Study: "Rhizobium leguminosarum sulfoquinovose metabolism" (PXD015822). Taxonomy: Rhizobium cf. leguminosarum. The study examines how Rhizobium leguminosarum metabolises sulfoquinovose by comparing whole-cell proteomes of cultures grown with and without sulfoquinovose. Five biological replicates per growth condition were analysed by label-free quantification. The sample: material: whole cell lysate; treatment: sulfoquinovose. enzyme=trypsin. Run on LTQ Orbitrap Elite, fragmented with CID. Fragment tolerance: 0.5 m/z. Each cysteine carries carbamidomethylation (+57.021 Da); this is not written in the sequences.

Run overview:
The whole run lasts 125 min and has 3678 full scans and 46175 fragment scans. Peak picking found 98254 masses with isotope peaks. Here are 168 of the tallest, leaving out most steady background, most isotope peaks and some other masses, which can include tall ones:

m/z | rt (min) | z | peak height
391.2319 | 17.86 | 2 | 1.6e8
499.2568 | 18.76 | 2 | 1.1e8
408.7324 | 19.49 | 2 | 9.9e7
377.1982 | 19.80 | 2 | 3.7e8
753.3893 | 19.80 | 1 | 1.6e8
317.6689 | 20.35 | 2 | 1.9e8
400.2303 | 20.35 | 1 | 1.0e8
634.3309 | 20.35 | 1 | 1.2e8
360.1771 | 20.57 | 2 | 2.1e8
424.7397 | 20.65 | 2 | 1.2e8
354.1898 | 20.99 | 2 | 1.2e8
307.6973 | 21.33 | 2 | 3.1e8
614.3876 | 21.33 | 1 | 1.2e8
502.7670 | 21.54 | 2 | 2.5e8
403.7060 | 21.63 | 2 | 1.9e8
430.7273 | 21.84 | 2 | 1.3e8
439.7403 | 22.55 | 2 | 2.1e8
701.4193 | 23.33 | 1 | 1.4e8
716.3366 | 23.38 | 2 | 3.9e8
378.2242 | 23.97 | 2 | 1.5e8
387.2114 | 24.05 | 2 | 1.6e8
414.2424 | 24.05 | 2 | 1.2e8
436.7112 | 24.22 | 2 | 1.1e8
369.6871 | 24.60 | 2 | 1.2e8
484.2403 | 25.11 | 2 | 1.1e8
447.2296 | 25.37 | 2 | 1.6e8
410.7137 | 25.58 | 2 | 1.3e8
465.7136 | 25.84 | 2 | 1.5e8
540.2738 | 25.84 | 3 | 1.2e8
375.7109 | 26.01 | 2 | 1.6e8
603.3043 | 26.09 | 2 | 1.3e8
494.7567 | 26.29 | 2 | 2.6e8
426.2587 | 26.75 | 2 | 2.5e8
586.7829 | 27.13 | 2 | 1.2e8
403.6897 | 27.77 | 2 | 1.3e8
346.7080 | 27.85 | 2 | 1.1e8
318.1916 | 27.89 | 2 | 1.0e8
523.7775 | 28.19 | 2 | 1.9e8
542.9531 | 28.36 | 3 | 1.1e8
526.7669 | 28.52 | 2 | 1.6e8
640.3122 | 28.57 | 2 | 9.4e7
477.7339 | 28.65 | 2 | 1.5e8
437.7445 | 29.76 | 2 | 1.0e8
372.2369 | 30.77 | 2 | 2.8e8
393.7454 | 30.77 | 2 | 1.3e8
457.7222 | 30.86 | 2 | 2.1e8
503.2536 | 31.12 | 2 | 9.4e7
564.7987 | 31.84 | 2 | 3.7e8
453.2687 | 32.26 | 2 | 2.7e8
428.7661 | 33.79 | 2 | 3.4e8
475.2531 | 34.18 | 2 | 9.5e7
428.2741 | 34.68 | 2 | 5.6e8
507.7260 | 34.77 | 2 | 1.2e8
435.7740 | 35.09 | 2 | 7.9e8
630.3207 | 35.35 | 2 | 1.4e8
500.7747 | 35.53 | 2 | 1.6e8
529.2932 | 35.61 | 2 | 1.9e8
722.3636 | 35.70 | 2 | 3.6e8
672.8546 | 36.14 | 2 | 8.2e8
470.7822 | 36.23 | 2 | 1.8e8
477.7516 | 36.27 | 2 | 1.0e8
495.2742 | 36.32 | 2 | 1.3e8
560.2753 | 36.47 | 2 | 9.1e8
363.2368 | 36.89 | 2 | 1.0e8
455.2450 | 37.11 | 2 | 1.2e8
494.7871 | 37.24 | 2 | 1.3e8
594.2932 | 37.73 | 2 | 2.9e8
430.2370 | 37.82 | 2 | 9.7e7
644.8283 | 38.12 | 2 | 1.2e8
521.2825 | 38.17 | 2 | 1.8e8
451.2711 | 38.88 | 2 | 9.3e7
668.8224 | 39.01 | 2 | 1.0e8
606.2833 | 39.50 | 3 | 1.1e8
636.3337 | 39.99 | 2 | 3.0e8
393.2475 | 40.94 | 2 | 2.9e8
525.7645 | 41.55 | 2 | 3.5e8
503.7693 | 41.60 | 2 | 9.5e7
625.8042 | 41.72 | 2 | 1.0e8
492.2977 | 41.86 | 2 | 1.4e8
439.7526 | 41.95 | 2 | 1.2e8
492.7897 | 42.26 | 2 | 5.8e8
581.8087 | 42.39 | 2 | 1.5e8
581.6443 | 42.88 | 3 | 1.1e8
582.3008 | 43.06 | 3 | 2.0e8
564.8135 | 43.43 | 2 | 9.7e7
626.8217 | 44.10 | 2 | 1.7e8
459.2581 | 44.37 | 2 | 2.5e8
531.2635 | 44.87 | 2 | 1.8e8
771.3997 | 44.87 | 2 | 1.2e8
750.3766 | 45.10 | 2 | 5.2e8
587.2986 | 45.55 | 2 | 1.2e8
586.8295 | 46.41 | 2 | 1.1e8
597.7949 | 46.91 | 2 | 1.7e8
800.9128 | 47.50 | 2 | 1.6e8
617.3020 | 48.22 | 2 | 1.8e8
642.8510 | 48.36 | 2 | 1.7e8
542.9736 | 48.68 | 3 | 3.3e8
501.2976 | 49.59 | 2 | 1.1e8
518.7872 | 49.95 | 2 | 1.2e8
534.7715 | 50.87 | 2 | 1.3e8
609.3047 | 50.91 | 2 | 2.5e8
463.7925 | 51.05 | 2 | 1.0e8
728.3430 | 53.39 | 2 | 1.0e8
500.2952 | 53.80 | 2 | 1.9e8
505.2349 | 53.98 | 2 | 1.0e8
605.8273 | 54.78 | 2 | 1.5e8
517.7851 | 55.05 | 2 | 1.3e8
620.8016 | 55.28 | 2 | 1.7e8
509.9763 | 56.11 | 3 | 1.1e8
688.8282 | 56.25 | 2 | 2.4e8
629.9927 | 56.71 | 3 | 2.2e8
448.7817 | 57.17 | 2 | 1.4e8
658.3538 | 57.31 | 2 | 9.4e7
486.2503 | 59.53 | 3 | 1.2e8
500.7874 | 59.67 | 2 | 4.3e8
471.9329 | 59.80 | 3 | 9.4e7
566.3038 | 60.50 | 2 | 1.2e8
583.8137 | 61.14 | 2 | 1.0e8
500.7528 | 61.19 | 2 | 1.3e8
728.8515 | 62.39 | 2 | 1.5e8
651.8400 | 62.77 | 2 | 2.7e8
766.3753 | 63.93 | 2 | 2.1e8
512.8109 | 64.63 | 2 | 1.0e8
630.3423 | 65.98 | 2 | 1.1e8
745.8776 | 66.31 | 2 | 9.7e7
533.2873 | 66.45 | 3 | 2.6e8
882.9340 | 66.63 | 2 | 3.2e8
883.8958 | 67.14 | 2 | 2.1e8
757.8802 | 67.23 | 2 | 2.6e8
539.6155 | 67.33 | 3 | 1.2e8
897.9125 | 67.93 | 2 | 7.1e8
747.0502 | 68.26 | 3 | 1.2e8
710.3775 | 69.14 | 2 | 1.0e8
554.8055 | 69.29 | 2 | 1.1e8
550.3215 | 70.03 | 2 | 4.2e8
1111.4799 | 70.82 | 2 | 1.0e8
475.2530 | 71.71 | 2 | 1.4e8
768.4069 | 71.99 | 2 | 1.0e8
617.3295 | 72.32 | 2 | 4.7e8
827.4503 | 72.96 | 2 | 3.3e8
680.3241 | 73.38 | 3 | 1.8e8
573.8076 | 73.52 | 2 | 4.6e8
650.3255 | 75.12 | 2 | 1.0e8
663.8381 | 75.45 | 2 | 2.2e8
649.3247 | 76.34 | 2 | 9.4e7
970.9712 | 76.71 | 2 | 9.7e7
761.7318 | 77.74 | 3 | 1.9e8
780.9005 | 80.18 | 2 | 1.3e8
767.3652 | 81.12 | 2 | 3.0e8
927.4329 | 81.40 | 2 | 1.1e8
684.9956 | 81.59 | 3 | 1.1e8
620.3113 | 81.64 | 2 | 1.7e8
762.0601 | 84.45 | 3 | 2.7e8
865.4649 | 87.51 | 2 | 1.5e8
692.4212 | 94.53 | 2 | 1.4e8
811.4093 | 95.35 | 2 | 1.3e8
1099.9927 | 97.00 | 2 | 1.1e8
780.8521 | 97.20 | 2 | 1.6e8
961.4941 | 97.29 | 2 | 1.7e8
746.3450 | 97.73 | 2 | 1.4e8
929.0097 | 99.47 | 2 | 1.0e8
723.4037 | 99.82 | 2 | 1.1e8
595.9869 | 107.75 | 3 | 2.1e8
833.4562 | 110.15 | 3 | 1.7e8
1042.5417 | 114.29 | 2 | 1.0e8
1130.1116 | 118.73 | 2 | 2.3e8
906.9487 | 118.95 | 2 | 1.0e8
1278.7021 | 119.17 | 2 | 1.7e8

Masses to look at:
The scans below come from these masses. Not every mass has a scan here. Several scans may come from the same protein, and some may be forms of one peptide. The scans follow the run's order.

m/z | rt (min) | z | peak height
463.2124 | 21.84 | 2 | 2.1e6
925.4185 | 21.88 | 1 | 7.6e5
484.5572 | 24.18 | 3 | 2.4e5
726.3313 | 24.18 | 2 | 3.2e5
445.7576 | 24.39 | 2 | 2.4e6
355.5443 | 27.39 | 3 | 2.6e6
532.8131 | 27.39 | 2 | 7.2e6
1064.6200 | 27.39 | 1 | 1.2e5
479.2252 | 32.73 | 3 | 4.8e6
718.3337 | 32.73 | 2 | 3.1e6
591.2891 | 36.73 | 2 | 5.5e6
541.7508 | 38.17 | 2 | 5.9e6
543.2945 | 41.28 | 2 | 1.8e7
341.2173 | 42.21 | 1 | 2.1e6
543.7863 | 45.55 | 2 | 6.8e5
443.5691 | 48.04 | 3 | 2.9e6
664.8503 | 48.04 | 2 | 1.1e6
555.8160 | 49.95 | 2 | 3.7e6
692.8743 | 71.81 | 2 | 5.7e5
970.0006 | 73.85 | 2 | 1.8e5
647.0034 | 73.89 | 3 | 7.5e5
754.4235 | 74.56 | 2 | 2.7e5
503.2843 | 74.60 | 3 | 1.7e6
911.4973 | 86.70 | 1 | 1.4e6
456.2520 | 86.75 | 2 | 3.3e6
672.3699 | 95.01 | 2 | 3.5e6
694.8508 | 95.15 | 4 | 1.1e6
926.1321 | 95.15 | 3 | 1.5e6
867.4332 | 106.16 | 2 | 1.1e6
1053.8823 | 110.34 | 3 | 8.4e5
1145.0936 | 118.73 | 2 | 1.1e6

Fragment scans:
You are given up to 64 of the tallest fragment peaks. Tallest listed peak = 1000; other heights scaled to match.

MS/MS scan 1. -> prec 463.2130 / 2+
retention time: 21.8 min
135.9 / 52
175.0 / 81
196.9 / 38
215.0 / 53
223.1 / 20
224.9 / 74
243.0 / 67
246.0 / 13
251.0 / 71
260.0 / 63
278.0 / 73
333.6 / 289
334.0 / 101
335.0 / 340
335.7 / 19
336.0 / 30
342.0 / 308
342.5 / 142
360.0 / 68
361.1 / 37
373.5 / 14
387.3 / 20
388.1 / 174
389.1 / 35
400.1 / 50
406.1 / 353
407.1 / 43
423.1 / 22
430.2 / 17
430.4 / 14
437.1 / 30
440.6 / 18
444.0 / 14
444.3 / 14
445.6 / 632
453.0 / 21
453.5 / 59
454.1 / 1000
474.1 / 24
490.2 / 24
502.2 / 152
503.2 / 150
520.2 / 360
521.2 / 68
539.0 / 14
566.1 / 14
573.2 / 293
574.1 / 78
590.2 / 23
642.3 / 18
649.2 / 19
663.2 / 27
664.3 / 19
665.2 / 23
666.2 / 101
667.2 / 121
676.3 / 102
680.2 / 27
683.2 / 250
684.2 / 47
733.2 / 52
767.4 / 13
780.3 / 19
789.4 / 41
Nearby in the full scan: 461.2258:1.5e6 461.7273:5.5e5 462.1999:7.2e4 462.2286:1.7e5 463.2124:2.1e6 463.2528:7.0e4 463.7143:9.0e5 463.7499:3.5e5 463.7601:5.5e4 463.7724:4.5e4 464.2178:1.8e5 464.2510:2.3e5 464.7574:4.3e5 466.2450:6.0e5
Call: ELYNACR
Chance of being right: 95%
Protein: Aminopeptidase P family protein (HLI17_18215, A0A7Y2R6Q8, Rhizobium laguerreae)
Annotation:
- y1 +R, 175.0
- y2 +C, 335.0
- y4 +NA, 520.2
- y5 +Y, 683.2
- y5²⁺, 342.0
- b2 +EL, 243.0
- y5-H2O, 665.2
- y5-NH3, 666.2
- b4-H2O, 502.2
- b5-H2O, 573.2
- b6-H2O, 733.2
- b3-H2O or y3-H2O, 388.1
- y3 or b3, 406.1
- prec-H2O²⁺, 454.1
- y4 M+1, 521.2
- y5 M+1, 684.2

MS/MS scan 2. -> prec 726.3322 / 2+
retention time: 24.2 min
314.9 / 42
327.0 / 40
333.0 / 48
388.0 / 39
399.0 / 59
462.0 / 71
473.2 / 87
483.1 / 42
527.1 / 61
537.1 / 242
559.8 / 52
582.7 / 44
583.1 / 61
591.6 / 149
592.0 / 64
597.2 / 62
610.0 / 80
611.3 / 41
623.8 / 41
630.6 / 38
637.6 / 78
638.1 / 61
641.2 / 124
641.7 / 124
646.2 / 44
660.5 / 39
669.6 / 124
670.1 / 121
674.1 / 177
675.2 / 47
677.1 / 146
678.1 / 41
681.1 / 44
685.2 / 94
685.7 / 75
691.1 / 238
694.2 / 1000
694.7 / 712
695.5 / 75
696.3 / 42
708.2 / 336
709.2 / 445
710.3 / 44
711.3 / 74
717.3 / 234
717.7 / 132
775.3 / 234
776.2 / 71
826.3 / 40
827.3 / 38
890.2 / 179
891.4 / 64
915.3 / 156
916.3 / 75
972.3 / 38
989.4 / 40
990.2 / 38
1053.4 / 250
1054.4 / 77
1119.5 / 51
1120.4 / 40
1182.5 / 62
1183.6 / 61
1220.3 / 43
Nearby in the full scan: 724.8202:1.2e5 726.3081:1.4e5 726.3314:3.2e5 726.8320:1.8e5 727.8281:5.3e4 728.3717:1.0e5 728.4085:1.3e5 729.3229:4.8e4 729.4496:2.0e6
Call: IGVEYDTHGM[Oxidation]TGR
Chance of being right: 99%
Protein: Aminopeptidase P family protein (HLI17_18215, A0A7Y2R6Q8, Rhizobium laguerreae)
Annotation:
- y3 +TGR, 333.0
- y5 +GM[Oxidation], 537.1
- y6 +H, 674.1
- y7 +T, 775.3
- y7²⁺, 388.0
- y8 +D, 890.2
- y9 +Y, 1053.4
- y9²⁺, 527.1
- y10 +E, 1182.5
- y10²⁺, 591.6
- y11²⁺ +V, 641.7
- y12²⁺ +G, 669.6
- b4, 399.0
- b6 +YD, 677.1
- b8 +TH, 915.3
- b9 +G, 972.3
- b11 +M[Oxidation]T, 1220.3
- y4-H2O, 462.0
- prec-H2O²⁺, 717.3
- y6 M+1, 675.2
- b6 M+1, 678.1
- y7 M+1, 776.2
- y8 M+1, 891.4
- b8 M+1, 916.3
- y9 M+1, 1054.4

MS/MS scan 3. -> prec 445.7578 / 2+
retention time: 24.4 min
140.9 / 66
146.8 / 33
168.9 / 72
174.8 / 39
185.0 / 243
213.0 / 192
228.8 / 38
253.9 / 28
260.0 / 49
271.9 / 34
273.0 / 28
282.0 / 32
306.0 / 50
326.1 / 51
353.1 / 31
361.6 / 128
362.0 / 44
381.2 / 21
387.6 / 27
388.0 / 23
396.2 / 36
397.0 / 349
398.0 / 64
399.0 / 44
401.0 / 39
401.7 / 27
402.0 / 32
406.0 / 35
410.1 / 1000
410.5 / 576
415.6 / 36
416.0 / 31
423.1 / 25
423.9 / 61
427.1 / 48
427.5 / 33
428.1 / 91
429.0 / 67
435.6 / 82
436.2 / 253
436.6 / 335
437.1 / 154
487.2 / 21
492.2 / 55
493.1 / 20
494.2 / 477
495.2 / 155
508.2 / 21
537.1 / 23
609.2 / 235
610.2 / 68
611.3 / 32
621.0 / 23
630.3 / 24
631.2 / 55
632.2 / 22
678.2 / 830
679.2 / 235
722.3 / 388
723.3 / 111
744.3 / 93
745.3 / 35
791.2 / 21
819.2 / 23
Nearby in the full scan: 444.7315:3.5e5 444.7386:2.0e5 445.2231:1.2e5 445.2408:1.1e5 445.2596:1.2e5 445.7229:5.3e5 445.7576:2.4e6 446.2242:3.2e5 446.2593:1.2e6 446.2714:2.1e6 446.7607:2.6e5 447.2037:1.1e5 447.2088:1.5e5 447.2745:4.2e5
Call: APLDPHLK
Chance of being right: 99%
Protein: Sulfate adenylyltransferase subunit 2 (cysD, B5ZUF6, Rhizobium leguminosarum)
Annotation:
- y2 +LK, 260.0
- y4 +PH, 494.2
- y5 +D, 609.2
- y6 +L, 722.3
- y6²⁺, 361.6
- y7²⁺ +P, 410.1
- b3 +APL, 282.0
- b6 +DPH, 631.2
- b7 +L, 744.3
- b4 or y3, 397.0
- prec-H2O²⁺, 436.6
- y4 M+1, 495.2
- y5 M+1, 610.2
- b6 M+1, 632.2
- y6 M+1, 723.3
- b7 M+1, 745.3

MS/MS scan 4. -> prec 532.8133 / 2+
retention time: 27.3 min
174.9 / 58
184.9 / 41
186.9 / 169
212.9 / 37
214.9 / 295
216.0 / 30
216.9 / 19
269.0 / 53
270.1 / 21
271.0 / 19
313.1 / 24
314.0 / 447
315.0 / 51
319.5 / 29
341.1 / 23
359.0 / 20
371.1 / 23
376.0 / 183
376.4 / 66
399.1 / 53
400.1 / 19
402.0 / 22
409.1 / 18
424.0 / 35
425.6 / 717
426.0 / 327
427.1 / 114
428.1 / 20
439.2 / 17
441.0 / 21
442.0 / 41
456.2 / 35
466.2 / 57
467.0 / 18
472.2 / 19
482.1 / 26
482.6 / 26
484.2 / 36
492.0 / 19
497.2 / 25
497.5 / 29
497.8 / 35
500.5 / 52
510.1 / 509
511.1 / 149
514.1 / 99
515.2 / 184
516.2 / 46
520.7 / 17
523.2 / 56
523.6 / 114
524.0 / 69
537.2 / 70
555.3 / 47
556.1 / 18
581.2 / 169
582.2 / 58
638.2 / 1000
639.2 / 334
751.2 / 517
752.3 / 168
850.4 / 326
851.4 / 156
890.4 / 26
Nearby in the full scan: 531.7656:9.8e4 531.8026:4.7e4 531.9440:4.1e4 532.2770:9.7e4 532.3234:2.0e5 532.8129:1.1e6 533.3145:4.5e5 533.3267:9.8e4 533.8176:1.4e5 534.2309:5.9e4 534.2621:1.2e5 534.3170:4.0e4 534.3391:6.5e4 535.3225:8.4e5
Call: TIVIGAPTHR
Chance of being right: 99%
Protein: Aminopeptidase P family protein (HLI17_18215, A0A7Y2R6Q8, Rhizobium laguerreae)
Annotation:
- y1 +R, 174.9
- y4 +PTH, 510.1
- y5 +A, 581.2
- y6 +G, 638.2
- y6²⁺, 319.5
- y7 +I, 751.2
- y7²⁺, 376.0
- y8 +V, 850.4
- y8²⁺, 425.6
- y9²⁺ +I, 482.1
- b2 +TI, 214.9
- b3 +V, 314.0
- b4 +I, 427.1
- b5 +G, 484.2
- b6 +A, 555.3
- b9 +PTH, 890.4
- b4-H2O, 409.1
- b5-H2O, 466.2
- b6-H2O, 537.2
- a2, 186.9
- a4, 399.1
- a5, 456.2
- prec-H2O²⁺, 523.6
- b4 M+1, 428.1
- b5-H2O M+1, 467.0
- y4 M+1, 511.1
- b6 M+1, 556.1
- y5 M+1, 582.2
- y6 M+1, 639.2
- y7 M+1, 752.3
- y8 M+1, 851.4

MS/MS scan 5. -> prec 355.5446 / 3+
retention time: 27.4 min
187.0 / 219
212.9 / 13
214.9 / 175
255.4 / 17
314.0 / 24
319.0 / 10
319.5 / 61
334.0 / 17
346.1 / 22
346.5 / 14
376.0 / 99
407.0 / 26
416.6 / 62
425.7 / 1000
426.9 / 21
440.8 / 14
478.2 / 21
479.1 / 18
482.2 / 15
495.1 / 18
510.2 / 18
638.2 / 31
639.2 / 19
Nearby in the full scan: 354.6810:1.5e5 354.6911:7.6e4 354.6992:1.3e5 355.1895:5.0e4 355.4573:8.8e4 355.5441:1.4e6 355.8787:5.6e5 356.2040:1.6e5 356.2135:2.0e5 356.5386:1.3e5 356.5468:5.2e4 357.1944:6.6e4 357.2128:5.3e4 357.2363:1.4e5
The same neutral mass as scan 4, in a different charge state and at about the same time. Recurring here: that scan's b2, b3, y6, y6²⁺, y7²⁺ and y8²⁺.
Call: TIVIGAPTHR
Chance of being right: 99%
Protein: Aminopeptidase P family protein (HLI17_18215, A0A7Y2R6Q8, Rhizobium laguerreae)
Annotation:
- y6, 638.2
- y6²⁺, 319.5
- y7²⁺ +I, 376.0
- y8²⁺ +V, 425.7
- b2 +TI, 214.9
- b3 +V, 314.0
- y8-H2O²⁺, 416.6
- a2, 187.0

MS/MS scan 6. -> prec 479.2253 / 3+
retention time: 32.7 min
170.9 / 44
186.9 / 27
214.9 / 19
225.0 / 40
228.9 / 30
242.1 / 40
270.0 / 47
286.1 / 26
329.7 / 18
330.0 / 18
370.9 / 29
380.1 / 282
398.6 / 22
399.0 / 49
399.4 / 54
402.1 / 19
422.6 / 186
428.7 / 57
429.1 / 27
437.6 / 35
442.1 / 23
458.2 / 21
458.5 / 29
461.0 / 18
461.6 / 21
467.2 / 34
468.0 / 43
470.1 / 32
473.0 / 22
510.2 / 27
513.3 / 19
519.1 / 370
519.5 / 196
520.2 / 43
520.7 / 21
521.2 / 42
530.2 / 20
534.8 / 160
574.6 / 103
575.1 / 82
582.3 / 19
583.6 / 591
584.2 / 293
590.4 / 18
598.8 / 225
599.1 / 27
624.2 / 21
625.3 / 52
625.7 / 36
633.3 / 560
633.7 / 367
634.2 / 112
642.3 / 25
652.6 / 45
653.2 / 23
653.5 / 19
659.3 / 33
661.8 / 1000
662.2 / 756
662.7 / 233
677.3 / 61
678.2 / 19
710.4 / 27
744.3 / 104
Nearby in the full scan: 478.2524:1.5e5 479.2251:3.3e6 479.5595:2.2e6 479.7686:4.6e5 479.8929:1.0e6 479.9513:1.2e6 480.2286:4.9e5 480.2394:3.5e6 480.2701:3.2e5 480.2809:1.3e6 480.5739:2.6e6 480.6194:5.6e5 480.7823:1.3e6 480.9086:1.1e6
Compared with scan 2, the neutral mass is about 16.00 Da lighter. Shared peaks include that scan's b4 and b6. Shifted by that mass, divided by the ion's charge: that scan's y7²⁺ to 380.1, y9²⁺ to 519.1, y10²⁺ to 583.6, y11²⁺ to 633.3, y12²⁺ to 661.8.
Call: IGVEYDTHGMTGR
Chance of being right: 99%
Protein: Aminopeptidase P family protein (HLI17_18215, A0A7Y2R6Q8, Rhizobium laguerreae)
Annotation:
- y7²⁺, 380.1
- y8²⁺ +D, 437.6
- y9²⁺ +Y, 519.1
- y10²⁺ +E, 583.6
- y11²⁺ +V, 633.3
- y11³⁺, 422.6
- y12²⁺ +G, 661.8
- b2 +IG, 170.9
- b3 +V, 270.0
- b4 +E, 399.0
- b6 +YD, 677.3
- b8²⁺ +TH, 458.2
- y10-H2O²⁺, 574.6
- a3, 242.1
- b6 M+1, 678.2

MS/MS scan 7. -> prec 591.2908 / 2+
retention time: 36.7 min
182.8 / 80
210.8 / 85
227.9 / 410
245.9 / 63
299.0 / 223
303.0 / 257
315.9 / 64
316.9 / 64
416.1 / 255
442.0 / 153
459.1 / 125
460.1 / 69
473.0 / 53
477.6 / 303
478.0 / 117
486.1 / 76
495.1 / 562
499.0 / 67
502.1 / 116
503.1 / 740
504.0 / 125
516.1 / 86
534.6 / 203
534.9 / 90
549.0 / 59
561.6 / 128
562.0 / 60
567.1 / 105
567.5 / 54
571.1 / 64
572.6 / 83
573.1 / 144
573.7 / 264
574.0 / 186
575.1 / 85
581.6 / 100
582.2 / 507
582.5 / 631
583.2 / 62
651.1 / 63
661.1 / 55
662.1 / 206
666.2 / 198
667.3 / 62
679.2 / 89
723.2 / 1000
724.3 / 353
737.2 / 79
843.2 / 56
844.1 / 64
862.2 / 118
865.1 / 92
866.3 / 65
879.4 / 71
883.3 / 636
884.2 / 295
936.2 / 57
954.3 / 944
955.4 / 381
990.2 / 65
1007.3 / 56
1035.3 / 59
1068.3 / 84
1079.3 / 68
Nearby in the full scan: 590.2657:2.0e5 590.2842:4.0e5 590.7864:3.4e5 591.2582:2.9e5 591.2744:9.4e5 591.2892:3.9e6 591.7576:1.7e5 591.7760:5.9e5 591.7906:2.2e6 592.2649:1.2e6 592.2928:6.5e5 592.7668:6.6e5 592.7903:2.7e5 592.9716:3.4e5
Call: LNACGYSLGAR
Chance of being right: 99%
Protein: Aminopeptidase P family protein (HLI17_18215, A0A7Y2R6Q8, Rhizobium laguerreae)
Annotation:
- y2 +AR, 245.9
- y3 +G, 303.0
- y4 +L, 416.1
- y5 +S, 503.1
- y6 +Y, 666.2
- y7 +G, 723.2
- y8 +C, 883.3
- y9 +A, 954.3
- y9²⁺, 477.6
- y10 +N, 1068.3
- y10²⁺, 534.6
- b2 +LN, 227.9
- b3 +A, 299.0
- b4 +C, 459.1
- b5 +G, 516.1
- b6 +Y, 679.2
- b8 +SL, 879.4
- b10 +GA, 1007.3
- y5-NH3, 486.1
- b2-NH3, 210.8
- b4-NH3, 442.0
- b5-NH3, 499.0
- b6-H2O, 661.1
- b6-NH3, 662.1
- b8-NH3, 862.2
- a6, 651.1
- prec-H2O²⁺, 582.5
- y5 M+1, 504.0
- y6 M+1, 667.3
- y7 M+1, 724.3
- y8 M+1, 884.2
- y9 M+1, 955.4

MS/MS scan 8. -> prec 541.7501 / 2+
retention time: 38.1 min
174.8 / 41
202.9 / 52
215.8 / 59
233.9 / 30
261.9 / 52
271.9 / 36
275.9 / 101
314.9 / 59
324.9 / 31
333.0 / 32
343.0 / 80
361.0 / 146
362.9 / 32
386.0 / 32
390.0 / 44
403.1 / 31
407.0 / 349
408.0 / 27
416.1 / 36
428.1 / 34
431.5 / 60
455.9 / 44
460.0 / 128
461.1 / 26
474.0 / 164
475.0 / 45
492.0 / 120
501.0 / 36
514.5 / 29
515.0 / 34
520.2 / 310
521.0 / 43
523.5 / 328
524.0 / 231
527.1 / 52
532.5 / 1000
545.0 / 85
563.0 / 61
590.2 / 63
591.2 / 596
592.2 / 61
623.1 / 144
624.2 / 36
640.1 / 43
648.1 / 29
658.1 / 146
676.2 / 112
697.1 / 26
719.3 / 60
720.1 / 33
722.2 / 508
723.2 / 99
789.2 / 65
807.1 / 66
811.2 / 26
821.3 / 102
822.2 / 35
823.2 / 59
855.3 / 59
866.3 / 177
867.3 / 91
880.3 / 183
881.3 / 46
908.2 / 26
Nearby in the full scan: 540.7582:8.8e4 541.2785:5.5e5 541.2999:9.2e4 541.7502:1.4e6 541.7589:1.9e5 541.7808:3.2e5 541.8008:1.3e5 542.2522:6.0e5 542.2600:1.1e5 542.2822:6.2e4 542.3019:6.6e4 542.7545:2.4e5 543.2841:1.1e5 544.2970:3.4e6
Call: SDGTMALMTR
Chance of being right: 99%
Protein: Aminopeptidase P family protein (HLI17_18215, A0A7Y2R6Q8, Rhizobium laguerreae)
Annotation:
- y2 +TR, 275.9
- y3 +M, 407.0
- y4 +L, 520.2
- y5 +A, 591.2
- y6 +M, 722.2
- y7 +T, 823.2
- y8 +G, 880.3
- b2 +SD, 202.9
- b4 +GT, 361.0
- b5 +M, 492.0
- b6 +A, 563.0
- b7 +L, 676.2
- b8 +M, 807.1
- b9 +T, 908.2
- y3-NH3, 390.0
- b4-H2O, 343.0
- b5-H2O, 474.0
- b6-H2O, 545.0
- b7-H2O, 658.1
- b8-H2O, 789.2
- a4, 333.0
- prec-H2O²⁺, 532.5
- y3 M+1, 408.0
- b5-H2O M+1, 475.0
- y4 M+1, 521.0
- y5 M+1, 592.2
- y6 M+1, 723.2
- y8 M+1, 881.3

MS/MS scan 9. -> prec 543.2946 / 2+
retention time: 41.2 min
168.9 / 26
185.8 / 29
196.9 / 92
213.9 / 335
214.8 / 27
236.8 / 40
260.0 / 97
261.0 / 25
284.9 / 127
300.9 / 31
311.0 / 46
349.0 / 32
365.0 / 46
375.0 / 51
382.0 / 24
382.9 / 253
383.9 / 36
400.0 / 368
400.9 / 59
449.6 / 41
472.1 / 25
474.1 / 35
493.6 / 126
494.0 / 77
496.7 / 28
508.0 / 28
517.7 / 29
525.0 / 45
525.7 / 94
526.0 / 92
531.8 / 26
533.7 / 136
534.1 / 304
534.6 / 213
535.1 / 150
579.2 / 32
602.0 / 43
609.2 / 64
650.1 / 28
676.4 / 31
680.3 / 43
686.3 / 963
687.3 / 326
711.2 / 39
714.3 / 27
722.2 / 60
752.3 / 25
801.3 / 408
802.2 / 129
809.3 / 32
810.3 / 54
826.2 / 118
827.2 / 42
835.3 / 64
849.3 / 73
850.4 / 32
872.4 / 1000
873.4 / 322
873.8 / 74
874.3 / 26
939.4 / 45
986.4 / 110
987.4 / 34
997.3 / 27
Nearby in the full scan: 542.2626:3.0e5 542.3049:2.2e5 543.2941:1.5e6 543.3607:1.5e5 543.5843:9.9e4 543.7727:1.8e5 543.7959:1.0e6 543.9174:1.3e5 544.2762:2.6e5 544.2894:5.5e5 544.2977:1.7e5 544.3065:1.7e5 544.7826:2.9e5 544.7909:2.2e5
Call: VNADPTLDLK
Chance of being right: 99%
Protein: Aminopeptidase P family protein (HLI17_18215, A0A7Y2R6Q8, Rhizobium laguerreae)
Annotation:
- y2 +LK, 260.0
- y3 +D, 375.0
- y6 +PTL, 686.3
- y7 +D, 801.3
- y8 +A, 872.4
- y9 +N, 986.4
- y9²⁺, 493.6
- b2 +VN, 213.9
- b3 +A, 284.9
- b4 +D, 400.0
- b7 +PTL, 711.2
- b8 +D, 826.2
- b9 +L, 939.4
- b2-NH3, 196.9
- b4-H2O, 382.0
- b4-NH3, 382.9
- b8-NH3, 809.3
- prec-H2O²⁺, 534.1
- b4-NH3 M+1, 383.9
- b4 M+1, 400.9
- y6 M+1, 687.3
- y7 M+1, 802.2
- b8 M+1, 827.2
- y8 M+1, 873.4
- y9 M+1, 987.4

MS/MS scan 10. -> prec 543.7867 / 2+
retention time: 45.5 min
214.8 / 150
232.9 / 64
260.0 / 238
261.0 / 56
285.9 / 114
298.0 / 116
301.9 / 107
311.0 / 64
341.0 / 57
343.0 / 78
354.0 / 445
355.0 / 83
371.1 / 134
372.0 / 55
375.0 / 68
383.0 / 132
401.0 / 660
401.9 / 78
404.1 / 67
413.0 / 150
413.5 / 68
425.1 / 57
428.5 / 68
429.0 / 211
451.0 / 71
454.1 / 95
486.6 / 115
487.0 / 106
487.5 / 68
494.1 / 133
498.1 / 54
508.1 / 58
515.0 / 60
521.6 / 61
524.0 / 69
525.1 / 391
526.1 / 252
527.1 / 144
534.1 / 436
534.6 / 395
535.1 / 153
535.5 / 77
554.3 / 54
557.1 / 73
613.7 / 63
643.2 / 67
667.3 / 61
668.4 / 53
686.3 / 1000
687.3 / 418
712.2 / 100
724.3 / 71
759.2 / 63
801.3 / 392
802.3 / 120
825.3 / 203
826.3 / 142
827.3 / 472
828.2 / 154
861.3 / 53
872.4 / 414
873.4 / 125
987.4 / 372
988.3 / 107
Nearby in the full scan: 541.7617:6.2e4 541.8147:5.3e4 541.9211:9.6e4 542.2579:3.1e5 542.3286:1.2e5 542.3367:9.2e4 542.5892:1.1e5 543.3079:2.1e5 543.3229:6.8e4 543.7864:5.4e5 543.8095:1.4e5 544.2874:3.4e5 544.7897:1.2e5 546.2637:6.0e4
Relative to scan 9, this peptide measures about 0.98 Da heavier. The peaks in common include that scan's y2, y3, y6, y7 and y8.
Call: VN[Deamidated]ADPTLDLK
Chance of being right: 99%
Protein: Aminopeptidase P family protein (HLI17_18215, A0A7Y2R6Q8, Rhizobium laguerreae)
Annotation:
- y2 +LK, 260.0
- y3 +D, 375.0
- y6 +PTL, 686.3
- y7 +D, 801.3
- y8 +A, 872.4
- y9 +N[Deamidated], 987.4
- y9²⁺, 494.1
- b2 +VN[Deamidated], 214.8
- b3 +A, 285.9
- b4 +D, 401.0
- b5 +P, 498.1
- b7 +TL, 712.2
- b8 +D, 827.3
- b4-H2O, 383.0
- prec-H2O²⁺, 534.6
- b4 M+1, 401.9
- y6 M+1, 687.3
- y7 M+1, 802.3
- b8 M+1, 828.2
- y8 M+1, 873.4
- y9 M+1, 988.3

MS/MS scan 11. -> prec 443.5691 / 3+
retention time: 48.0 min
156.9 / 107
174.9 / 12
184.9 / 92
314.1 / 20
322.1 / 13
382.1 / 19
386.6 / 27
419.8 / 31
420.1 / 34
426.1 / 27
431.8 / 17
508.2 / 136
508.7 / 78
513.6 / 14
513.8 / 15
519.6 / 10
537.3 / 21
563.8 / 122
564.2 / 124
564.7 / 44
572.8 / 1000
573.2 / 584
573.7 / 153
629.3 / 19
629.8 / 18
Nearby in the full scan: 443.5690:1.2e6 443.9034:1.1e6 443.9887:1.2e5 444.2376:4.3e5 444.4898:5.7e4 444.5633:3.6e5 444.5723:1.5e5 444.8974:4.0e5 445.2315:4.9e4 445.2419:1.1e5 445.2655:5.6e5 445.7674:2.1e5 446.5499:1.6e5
Call: ALENESIHIFR
Chance of being right: 99%
Protein: Sulfate adenylyltransferase subunit 2 (cysD, B5ZUF6, Rhizobium leguminosarum)
Annotation:
- y6²⁺, 386.6
- y8²⁺ +NE, 508.2
- y9²⁺ +E, 572.8
- y10³⁺ +L, 420.1
- b2 +AL, 184.9
- y9-H2O²⁺, 563.8
- y1-H2O or a2, 156.9

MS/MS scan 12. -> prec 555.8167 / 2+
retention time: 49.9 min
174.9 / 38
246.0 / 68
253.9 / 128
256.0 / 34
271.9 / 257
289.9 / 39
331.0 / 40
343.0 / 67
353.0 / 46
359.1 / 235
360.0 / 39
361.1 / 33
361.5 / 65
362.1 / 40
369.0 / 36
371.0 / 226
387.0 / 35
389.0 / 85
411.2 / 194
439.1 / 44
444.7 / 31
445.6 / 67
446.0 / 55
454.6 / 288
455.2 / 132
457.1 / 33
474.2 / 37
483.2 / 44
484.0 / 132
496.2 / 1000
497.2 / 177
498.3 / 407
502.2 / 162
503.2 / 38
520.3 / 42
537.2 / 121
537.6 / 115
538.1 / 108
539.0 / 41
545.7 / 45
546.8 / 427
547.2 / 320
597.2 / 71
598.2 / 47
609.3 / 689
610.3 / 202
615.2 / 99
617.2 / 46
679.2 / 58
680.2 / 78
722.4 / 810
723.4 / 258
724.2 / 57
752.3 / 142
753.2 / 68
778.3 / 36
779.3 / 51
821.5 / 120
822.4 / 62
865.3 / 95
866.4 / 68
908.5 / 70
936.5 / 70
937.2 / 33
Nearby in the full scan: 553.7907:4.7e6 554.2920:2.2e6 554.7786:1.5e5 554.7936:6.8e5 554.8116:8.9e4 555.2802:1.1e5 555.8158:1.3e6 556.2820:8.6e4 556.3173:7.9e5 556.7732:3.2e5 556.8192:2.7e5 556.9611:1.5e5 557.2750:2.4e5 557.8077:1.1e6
Call: DSSVLLHLAR
Chance of being right: 99%
Protein: Sulfate adenylyltransferase subunit 2 (cysD, B5ZUF6, Rhizobium leguminosarum)
Annotation:
- y2 +AR, 246.0
- y3 +L, 359.1
- y4 +H, 496.2
- y5 +L, 609.3
- y6 +L, 722.4
- y7 +V, 821.5
- y7²⁺, 411.2
- y8²⁺ +S, 454.6
- y9²⁺ +S, 498.3
- b4, 389.0
- b5 +L, 502.2
- b6 +L, 615.2
- b7 +H, 752.3
- b8 +L, 865.3
- b9 +A, 936.5
- b3-H2O, 271.9
- b4-H2O, 371.0
- b5-H2O, 484.0
- b6-H2O, 597.2
- a5, 474.2
- prec-H2O²⁺, 546.8
- y3 M+1, 360.0
- y4 M+1, 497.2
- b5 M+1, 503.2
- y5 M+1, 610.3
- y6 M+1, 723.4
- b7 M+1, 753.2
- y7 M+1, 822.4
- b8 M+1, 866.4

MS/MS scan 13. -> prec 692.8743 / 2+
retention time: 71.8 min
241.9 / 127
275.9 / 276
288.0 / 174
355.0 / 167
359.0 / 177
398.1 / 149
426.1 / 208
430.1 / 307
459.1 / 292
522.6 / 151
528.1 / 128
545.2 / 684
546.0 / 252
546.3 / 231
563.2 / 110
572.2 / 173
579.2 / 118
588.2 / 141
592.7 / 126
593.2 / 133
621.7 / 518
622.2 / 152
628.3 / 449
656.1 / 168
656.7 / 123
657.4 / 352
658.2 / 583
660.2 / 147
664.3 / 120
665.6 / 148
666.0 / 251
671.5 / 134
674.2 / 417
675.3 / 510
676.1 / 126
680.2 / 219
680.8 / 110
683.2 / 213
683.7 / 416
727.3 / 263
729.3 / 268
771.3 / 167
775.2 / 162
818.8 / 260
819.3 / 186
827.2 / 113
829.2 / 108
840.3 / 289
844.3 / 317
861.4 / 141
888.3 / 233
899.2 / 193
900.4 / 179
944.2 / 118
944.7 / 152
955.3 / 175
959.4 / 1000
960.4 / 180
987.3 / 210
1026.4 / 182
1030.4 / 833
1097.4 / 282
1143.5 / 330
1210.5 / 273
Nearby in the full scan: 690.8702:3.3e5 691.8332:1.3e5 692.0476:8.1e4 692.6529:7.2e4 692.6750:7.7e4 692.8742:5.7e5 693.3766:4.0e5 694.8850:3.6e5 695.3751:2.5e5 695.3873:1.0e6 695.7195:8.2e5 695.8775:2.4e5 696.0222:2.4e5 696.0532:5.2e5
Call: AAVLADDALDAAIR
Chance of being right: 99%
Protein: Aminopeptidase P family protein (HLI17_18215, A0A7Y2R6Q8, Rhizobium laguerreae)
Annotation:
- y2 +IR, 288.0
- y3 +A, 359.0
- y4 +A, 430.1
- y5 +D, 545.2
- y6 +L, 658.2
- y7 +A, 729.3
- y8 +D, 844.3
- y9 +D, 959.4
- y10 +A, 1030.4
- y11 +L, 1143.5
- y11²⁺, 572.2
- y12²⁺ +V, 621.7
- y13²⁺ +A, 657.4
- b4, 355.0
- b5 +A, 426.1
- b7 +DD, 656.1
- b8 +A, 727.3
- b9 +L, 840.3
- b10 +D, 955.3
- b11 +A, 1026.4
- b12 +A, 1097.4
- b13 +I, 1210.5
- a5, 398.1
- prec-H2O²⁺, 683.7
- y5 M+1, 546.0
- y9 M+1, 960.4

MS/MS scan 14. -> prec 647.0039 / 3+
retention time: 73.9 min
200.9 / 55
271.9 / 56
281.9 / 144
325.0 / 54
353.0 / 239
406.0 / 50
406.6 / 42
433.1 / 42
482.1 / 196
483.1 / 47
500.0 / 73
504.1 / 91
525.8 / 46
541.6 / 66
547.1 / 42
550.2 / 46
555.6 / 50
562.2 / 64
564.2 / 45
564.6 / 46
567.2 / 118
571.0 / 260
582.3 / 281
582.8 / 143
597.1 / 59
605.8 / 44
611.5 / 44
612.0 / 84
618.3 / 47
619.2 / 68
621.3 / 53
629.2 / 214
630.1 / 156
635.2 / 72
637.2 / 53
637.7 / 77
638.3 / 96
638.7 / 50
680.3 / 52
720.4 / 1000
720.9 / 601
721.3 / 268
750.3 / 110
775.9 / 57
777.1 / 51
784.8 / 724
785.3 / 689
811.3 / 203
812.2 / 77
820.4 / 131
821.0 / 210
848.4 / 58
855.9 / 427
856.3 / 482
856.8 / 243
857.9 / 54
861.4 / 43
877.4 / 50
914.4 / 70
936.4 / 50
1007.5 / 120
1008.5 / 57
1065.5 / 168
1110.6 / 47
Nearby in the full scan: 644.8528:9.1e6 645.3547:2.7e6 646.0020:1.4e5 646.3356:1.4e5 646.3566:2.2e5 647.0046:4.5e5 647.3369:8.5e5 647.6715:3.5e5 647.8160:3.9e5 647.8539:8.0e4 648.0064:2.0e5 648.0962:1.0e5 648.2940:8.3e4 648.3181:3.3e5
Call: EVAAEFERPVMLYSIGK
Chance of being right: 99%
Protein: Sulfate adenylyltransferase subunit 2 (cysD, B5ZUF6, Rhizobium leguminosarum)
Annotation:
- y5, 567.2
- y6 +L, 680.3
- y7 +M, 811.3
- y9 +PV, 1007.5
- y9²⁺, 504.1
- y10²⁺ +R, 582.3
- y12²⁺ +FE, 720.4
- y13²⁺ +E, 784.8
- y14²⁺ +A, 820.4
- y15²⁺ +A, 856.3
- y15³⁺, 571.0
- b5, 500.0
- y5-NH3, 550.2
- b4-H2O, 353.0
- b5-H2O, 482.1
- b6-H2O, 629.2
- y11-NH3²⁺ or y11-H2O²⁺, 638.3
- b5-H2O M+1, 483.1
- y7 M+1, 812.2
- y9 M+1, 1008.5

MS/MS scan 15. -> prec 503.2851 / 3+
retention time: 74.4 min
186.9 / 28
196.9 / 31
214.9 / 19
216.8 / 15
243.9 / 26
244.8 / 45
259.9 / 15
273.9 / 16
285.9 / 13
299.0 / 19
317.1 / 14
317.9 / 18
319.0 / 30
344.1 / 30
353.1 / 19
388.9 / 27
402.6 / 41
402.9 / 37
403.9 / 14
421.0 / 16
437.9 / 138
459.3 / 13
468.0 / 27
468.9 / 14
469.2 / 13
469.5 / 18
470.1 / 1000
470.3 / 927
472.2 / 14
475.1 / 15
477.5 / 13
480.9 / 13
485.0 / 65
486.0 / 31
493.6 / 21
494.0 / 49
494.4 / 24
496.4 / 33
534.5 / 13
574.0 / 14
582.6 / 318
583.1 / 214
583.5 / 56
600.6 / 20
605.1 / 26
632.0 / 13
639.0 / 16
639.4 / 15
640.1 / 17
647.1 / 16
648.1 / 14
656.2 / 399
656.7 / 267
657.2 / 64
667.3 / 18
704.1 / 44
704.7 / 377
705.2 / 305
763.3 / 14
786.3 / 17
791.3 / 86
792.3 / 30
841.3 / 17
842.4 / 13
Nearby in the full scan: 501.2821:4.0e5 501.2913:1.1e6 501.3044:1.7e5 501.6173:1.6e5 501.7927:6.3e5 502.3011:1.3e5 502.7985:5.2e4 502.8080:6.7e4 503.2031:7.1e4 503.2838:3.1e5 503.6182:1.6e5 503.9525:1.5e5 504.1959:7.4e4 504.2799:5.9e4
Call: VPFPLLHVNTGWK
Chance of being right: 99%
Protein: Sulfate adenylyltransferase subunit 2 (cysD, B5ZUF6, Rhizobium leguminosarum)
Annotation:
- y5, 605.1
- y6 +V, 704.1
- y10²⁺, 582.6
- y11²⁺ +F, 656.2
- y11³⁺, 437.9
- y12²⁺ +P, 704.7
- y12³⁺, 470.1
- b2 +VP, 196.9
- b3 +F, 344.1
- b7²⁺, 402.6

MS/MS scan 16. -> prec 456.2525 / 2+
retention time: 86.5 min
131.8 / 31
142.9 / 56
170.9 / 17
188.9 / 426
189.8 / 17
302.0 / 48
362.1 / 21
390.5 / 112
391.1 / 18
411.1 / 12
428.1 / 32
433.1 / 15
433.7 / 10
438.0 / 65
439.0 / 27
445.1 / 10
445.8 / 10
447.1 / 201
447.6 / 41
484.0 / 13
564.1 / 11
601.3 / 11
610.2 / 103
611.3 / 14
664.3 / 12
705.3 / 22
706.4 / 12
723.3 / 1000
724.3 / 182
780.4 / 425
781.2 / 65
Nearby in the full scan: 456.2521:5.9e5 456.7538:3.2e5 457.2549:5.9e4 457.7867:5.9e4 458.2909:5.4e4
Call: HPLDFIGL
Chance of being right: 99%
Protein: Aminopeptidase P family protein (HLI17_18215, A0A7Y2R6Q8, Rhizobium laguerreae)
Annotation:
- y1 +L, 131.8
- y2 +G, 188.9
- y3 +I, 302.0
- b5, 610.2
- b6 +I, 723.3
- b6²⁺, 362.1
- b7 +G, 780.4
- b7²⁺, 390.5
- b6-H2O, 705.3
- prec-H2O²⁺, 447.1
- b5 M+1, 611.3
- b6-H2O M+1, 706.4
- b6 M+1, 724.3
- b7 M+1, 781.2

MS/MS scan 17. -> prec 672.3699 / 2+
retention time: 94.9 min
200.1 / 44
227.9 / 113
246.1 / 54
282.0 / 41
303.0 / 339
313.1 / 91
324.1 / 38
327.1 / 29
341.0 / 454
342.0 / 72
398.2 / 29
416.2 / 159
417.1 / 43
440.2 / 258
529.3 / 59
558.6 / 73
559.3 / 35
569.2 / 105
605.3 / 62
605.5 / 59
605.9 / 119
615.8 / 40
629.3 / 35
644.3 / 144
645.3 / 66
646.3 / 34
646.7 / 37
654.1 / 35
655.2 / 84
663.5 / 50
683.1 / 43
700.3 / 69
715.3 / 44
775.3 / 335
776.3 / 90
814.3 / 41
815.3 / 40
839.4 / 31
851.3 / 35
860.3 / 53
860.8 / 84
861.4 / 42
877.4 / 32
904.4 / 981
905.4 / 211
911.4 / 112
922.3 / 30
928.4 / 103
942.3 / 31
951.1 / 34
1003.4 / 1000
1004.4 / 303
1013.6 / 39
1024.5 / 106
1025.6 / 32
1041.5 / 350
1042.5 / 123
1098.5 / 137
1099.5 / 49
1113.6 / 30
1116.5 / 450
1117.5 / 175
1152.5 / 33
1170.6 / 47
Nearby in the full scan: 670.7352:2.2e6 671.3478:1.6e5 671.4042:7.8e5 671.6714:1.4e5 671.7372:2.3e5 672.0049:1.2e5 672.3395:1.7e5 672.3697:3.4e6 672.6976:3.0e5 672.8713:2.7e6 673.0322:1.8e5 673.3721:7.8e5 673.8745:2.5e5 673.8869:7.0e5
Call: NLLVEMDLLGAR
Chance of being right: 99%
Protein: Aminopeptidase P family protein (HLI17_18215, A0A7Y2R6Q8, Rhizobium laguerreae)
Annotation:
- y2 +AR, 246.1
- y3 +G, 303.0
- y4 +L, 416.2
- y5 +L, 529.3
- y6 +D, 644.3
- y7 +M, 775.3
- y8 +E, 904.4
- y9 +V, 1003.4
- y10 +L, 1116.5
- b2 +NL, 227.9
- b3 +L, 341.0
- b4 +V, 440.2
- b5 +E, 569.2
- b6 +M, 700.3
- b7 +D, 815.3
- b8 +L, 928.4
- b9 +L, 1041.5
- b10 +G, 1098.5
- y4-H2O, 398.2
- b3-NH3, 324.1
- b8-NH3, 911.4
- b9-NH3, 1024.5
- b11-NH3, 1152.5
- a2, 200.1
- a3, 313.1
- y4 M+1, 417.1
- y6 M+1, 645.3
- y7 M+1, 776.3
- y8 M+1, 905.4
- y9 M+1, 1004.4
- b9-NH3 M+1, 1025.6
- b9 M+1, 1042.5
- y10 M+1, 1117.5

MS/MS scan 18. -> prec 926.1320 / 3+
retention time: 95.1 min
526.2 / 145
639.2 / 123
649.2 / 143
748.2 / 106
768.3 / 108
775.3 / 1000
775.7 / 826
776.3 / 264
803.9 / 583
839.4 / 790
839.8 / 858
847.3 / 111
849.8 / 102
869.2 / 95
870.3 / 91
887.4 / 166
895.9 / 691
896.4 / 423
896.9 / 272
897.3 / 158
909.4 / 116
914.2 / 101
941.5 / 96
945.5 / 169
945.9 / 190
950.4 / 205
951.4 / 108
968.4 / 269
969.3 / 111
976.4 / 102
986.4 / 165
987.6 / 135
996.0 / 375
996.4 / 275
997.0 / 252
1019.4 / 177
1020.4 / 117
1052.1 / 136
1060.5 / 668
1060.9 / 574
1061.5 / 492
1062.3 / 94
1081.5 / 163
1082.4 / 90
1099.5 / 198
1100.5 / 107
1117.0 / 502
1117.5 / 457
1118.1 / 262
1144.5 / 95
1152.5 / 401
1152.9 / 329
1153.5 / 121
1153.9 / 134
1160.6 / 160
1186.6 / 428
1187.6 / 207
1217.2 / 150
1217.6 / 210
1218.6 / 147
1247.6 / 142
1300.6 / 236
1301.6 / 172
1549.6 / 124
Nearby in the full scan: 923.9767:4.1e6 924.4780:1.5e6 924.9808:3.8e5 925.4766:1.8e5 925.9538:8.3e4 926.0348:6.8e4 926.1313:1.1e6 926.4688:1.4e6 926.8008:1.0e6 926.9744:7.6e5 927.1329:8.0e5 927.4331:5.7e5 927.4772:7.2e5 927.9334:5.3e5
Call: ETIEAIETVLKPGQTFGDVFDMHAK
Chance of being right: 98%
Protein: Aminopeptidase P family protein (HLI17_18215, A0A7Y2R6Q8, Rhizobium laguerreae)
Annotation:
- y6, 748.2
- y7 +V, 847.3
- y9 +GD, 1019.4
- y14, 1549.6
- y14²⁺, 775.3
- y15²⁺ +K, 839.8
- y16²⁺ +L, 895.9
- y17²⁺ +V, 945.9
- y18²⁺ +T, 996.0
- y19²⁺ +E, 1060.5
- y20²⁺ +I, 1117.0
- y21²⁺ +A, 1152.5
- y22²⁺ +E, 1217.6
- b8, 887.4
- b9 +V, 986.4
- b10 +L, 1099.5
- b5-H2O, 526.2
- b7-H2O, 768.3
- b9-H2O, 968.4
- b10-H2O, 1081.5
- b9-H2O M+1, 969.3
- y9 M+1, 1020.4
- b10-H2O M+1, 1082.4
- b10 M+1, 1100.5

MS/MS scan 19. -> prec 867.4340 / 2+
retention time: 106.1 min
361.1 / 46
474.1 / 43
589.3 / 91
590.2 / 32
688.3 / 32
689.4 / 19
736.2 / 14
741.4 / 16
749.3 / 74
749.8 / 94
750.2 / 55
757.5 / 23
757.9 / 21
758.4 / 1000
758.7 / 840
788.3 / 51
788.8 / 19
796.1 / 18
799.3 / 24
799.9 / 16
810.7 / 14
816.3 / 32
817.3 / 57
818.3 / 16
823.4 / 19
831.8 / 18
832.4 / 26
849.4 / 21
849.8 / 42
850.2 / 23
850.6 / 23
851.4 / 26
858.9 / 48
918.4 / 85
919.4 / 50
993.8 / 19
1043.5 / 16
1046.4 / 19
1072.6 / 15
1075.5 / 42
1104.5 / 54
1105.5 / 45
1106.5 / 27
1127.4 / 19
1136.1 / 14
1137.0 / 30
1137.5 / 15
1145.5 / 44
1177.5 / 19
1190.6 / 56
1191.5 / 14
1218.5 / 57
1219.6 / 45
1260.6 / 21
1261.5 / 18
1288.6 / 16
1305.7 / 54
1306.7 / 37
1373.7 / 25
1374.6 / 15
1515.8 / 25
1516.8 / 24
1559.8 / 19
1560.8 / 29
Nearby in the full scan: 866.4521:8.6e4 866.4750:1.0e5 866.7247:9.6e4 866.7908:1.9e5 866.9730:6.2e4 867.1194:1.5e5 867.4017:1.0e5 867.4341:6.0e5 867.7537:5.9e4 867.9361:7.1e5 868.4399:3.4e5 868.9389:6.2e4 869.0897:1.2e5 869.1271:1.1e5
Call: AFPLSNWTEVDIWR
Chance of being right: 99%
Protein: Sulfate adenylyltransferase subunit 2 (cysD, B5ZUF6, Rhizobium leguminosarum)
Annotation:
- y2 +WR, 361.1
- y3 +I, 474.1
- y4 +D, 589.3
- y5 +V, 688.3
- y6 +E, 817.3
- y7 +T, 918.4
- y8 +W, 1104.5
- y9 +N, 1218.5
- y10 +S, 1305.7
- y12 +PL, 1515.8
- y12²⁺, 758.4
- b7, 816.3
- b9 +TE, 1046.4
- b10 +V, 1145.5
- b11 +D, 1260.6
- b12 +I, 1373.7
- a7, 788.3
- y12-H2O²⁺ or y12-NH3²⁺, 749.8
- y4 M+1, 590.2
- y6 M+1, 818.3
- y7 M+1, 919.4
- y8 M+1, 1105.5
- y9 M+1, 1219.6
- b11 M+1, 1261.5
- y10 M+1, 1306.7
- b12 M+1, 1374.6
- y12 M+1, 1516.8

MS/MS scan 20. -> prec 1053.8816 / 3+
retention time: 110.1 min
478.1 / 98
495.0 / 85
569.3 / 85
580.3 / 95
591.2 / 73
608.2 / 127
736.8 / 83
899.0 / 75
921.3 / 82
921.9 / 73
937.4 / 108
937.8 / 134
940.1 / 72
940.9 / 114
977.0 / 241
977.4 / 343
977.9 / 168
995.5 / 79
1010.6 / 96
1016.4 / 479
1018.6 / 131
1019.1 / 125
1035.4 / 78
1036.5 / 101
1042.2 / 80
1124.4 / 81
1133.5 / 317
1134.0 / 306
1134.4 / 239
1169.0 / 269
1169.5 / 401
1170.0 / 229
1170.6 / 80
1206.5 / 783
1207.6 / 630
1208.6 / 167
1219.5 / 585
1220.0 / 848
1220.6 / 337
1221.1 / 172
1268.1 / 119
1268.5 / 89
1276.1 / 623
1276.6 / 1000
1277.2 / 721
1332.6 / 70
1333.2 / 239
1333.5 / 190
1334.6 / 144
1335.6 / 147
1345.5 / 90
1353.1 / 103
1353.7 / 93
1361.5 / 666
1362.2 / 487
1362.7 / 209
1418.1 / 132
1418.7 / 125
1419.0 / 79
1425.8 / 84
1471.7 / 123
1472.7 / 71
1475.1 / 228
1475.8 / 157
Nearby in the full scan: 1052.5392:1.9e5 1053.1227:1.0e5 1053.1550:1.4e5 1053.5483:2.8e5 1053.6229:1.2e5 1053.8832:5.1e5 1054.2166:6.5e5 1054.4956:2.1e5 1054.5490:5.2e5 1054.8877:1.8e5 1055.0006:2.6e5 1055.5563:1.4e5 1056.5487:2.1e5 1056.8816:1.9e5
Call: unassigned

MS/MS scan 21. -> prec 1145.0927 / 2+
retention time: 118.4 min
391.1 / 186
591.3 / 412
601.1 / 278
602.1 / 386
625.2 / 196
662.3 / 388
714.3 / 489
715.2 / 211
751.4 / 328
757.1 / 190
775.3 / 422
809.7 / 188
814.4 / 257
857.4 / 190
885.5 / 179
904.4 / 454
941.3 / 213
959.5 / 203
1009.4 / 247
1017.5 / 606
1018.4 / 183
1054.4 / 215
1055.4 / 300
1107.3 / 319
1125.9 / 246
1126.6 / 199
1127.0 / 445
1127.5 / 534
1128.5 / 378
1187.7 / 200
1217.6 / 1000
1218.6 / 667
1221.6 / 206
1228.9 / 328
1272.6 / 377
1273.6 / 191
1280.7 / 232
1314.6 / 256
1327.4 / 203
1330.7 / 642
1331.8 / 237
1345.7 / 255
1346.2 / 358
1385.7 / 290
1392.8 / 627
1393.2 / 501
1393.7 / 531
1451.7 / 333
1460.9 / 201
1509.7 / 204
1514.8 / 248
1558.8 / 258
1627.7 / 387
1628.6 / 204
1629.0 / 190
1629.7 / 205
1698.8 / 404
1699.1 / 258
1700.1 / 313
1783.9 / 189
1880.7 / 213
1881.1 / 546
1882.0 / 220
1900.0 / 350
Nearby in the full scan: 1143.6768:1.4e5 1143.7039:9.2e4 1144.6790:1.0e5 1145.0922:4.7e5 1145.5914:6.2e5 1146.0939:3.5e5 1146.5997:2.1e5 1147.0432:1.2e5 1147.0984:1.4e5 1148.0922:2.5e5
Call: SQATTLEEVIAELEIATVSER
Chance of being right: 99%
Protein: Sulfate adenylyltransferase subunit 2 (cysD, B5ZUF6, Rhizobium leguminosarum)
Annotation:
- y3 +SER, 391.1
- y5 +TV, 591.3
- y6 +A, 662.3
- y7 +I, 775.3
- y8 +E, 904.4
- y9 +L, 1017.5
- y11 +AE, 1217.6
- y12 +I, 1330.7
- y14 +EV, 1558.8
- b6, 602.1
- b9 +EEV, 959.5
- b12 +IAE, 1272.6
- b13 +L, 1385.7
- b14 +E, 1514.8
- b15 +I, 1627.7
- b16 +A, 1698.8
- y16-NH3, 1783.9
- b7-NH3, 714.3
- b9-H2O, 941.3
- b10-H2O, 1054.4
- b10-NH3, 1055.4
- b11-NH3, 1126.6
- b7-NH3 M+1, 715.2
- y9 M+1, 1018.4
- y11 M+1, 1218.6
- b12 M+1, 1273.6
- y12 M+1, 1331.8
- b15 M+1, 1628.6

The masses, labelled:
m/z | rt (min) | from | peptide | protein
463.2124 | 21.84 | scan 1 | ELYNACR | Aminopeptidase P family protein (A0A7Y2R6Q8)
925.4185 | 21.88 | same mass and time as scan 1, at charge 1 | ELYNACR | Aminopeptidase P family protein (A0A7Y2R6Q8)
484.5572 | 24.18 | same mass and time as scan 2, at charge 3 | IGVEYDTHGM[Oxidation]TGR | Aminopeptidase P family protein (A0A7Y2R6Q8)
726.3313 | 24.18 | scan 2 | IGVEYDTHGM[Oxidation]TGR | Aminopeptidase P family protein (A0A7Y2R6Q8)
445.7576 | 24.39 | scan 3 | APLDPHLK | cysD
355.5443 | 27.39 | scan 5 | TIVIGAPTHR | Aminopeptidase P family protein (A0A7Y2R6Q8)
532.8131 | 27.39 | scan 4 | TIVIGAPTHR | Aminopeptidase P family protein (A0A7Y2R6Q8)
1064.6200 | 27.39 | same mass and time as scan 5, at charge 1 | TIVIGAPTHR | Aminopeptidase P family protein (A0A7Y2R6Q8)
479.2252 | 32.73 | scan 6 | IGVEYDTHGMTGR | Aminopeptidase P family protein (A0A7Y2R6Q8)
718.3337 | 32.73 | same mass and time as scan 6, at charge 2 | IGVEYDTHGMTGR | Aminopeptidase P family protein (A0A7Y2R6Q8)
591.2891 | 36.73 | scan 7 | LNACGYSLGAR | Aminopeptidase P family protein (A0A7Y2R6Q8)
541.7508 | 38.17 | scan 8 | SDGTMALMTR | Aminopeptidase P family protein (A0A7Y2R6Q8)
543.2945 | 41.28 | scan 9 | VNADPTLDLK | Aminopeptidase P family protein (A0A7Y2R6Q8)
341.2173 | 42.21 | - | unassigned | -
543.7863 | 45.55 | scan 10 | VN[Deamidated]ADPTLDLK | Aminopeptidase P family protein (A0A7Y2R6Q8)
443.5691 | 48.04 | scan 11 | ALENESIHIFR | cysD
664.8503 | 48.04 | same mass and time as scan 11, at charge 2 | ALENESIHIFR | cysD
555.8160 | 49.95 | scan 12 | DSSVLLHLAR | cysD
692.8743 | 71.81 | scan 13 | AAVLADDALDAAIR | Aminopeptidase P family protein (A0A7Y2R6Q8)
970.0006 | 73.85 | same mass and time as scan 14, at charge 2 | EVAAEFERPVMLYSIGK | cysD
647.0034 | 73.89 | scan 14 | EVAAEFERPVMLYSIGK | cysD
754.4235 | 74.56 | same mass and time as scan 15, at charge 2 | VPFPLLHVNTGWK | cysD
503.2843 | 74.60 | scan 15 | VPFPLLHVNTGWK | cysD
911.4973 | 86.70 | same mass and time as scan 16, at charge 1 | HPLDFIGL | Aminopeptidase P family protein (A0A7Y2R6Q8)
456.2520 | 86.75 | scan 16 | HPLDFIGL | Aminopeptidase P family protein (A0A7Y2R6Q8)
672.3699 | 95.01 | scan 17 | NLLVEMDLLGAR | Aminopeptidase P family protein (A0A7Y2R6Q8)
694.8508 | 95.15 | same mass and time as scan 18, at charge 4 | ETIEAIETVLKPGQTFGDVFDMHAK | Aminopeptidase P family protein (A0A7Y2R6Q8)
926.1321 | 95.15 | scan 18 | ETIEAIETVLKPGQTFGDVFDMHAK | Aminopeptidase P family protein (A0A7Y2R6Q8)
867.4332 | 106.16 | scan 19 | AFPLSNWTEVDIWR | cysD
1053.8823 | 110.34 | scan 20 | unassigned | -
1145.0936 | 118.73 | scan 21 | SQATTLEEVIAELEIATVSER | cysD

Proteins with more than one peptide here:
- Scans 1, 2, 4, 5, 6, 7, 8, 9, 10, 13, 16, 17 and 18: 10 peptides of Aminopeptidase P family protein (HLI17_18215, A0A7Y2R6Q8, Rhizobium laguerreae). These scans cover residues 58-67, 90-124, 164-177, 252-261, 264-295, 307-317 and 376-383 of its 383 residues.
- Scans 3, 11, 12, 14, 15, 19 and 21: 7 peptides of Sulfate adenylyltransferase subunit 2 (cysD, B5ZUF6, Rhizobium leguminosarum). These scans cover residues 18-63, 71-83, 198-211 and 275-295 of its 317 residues.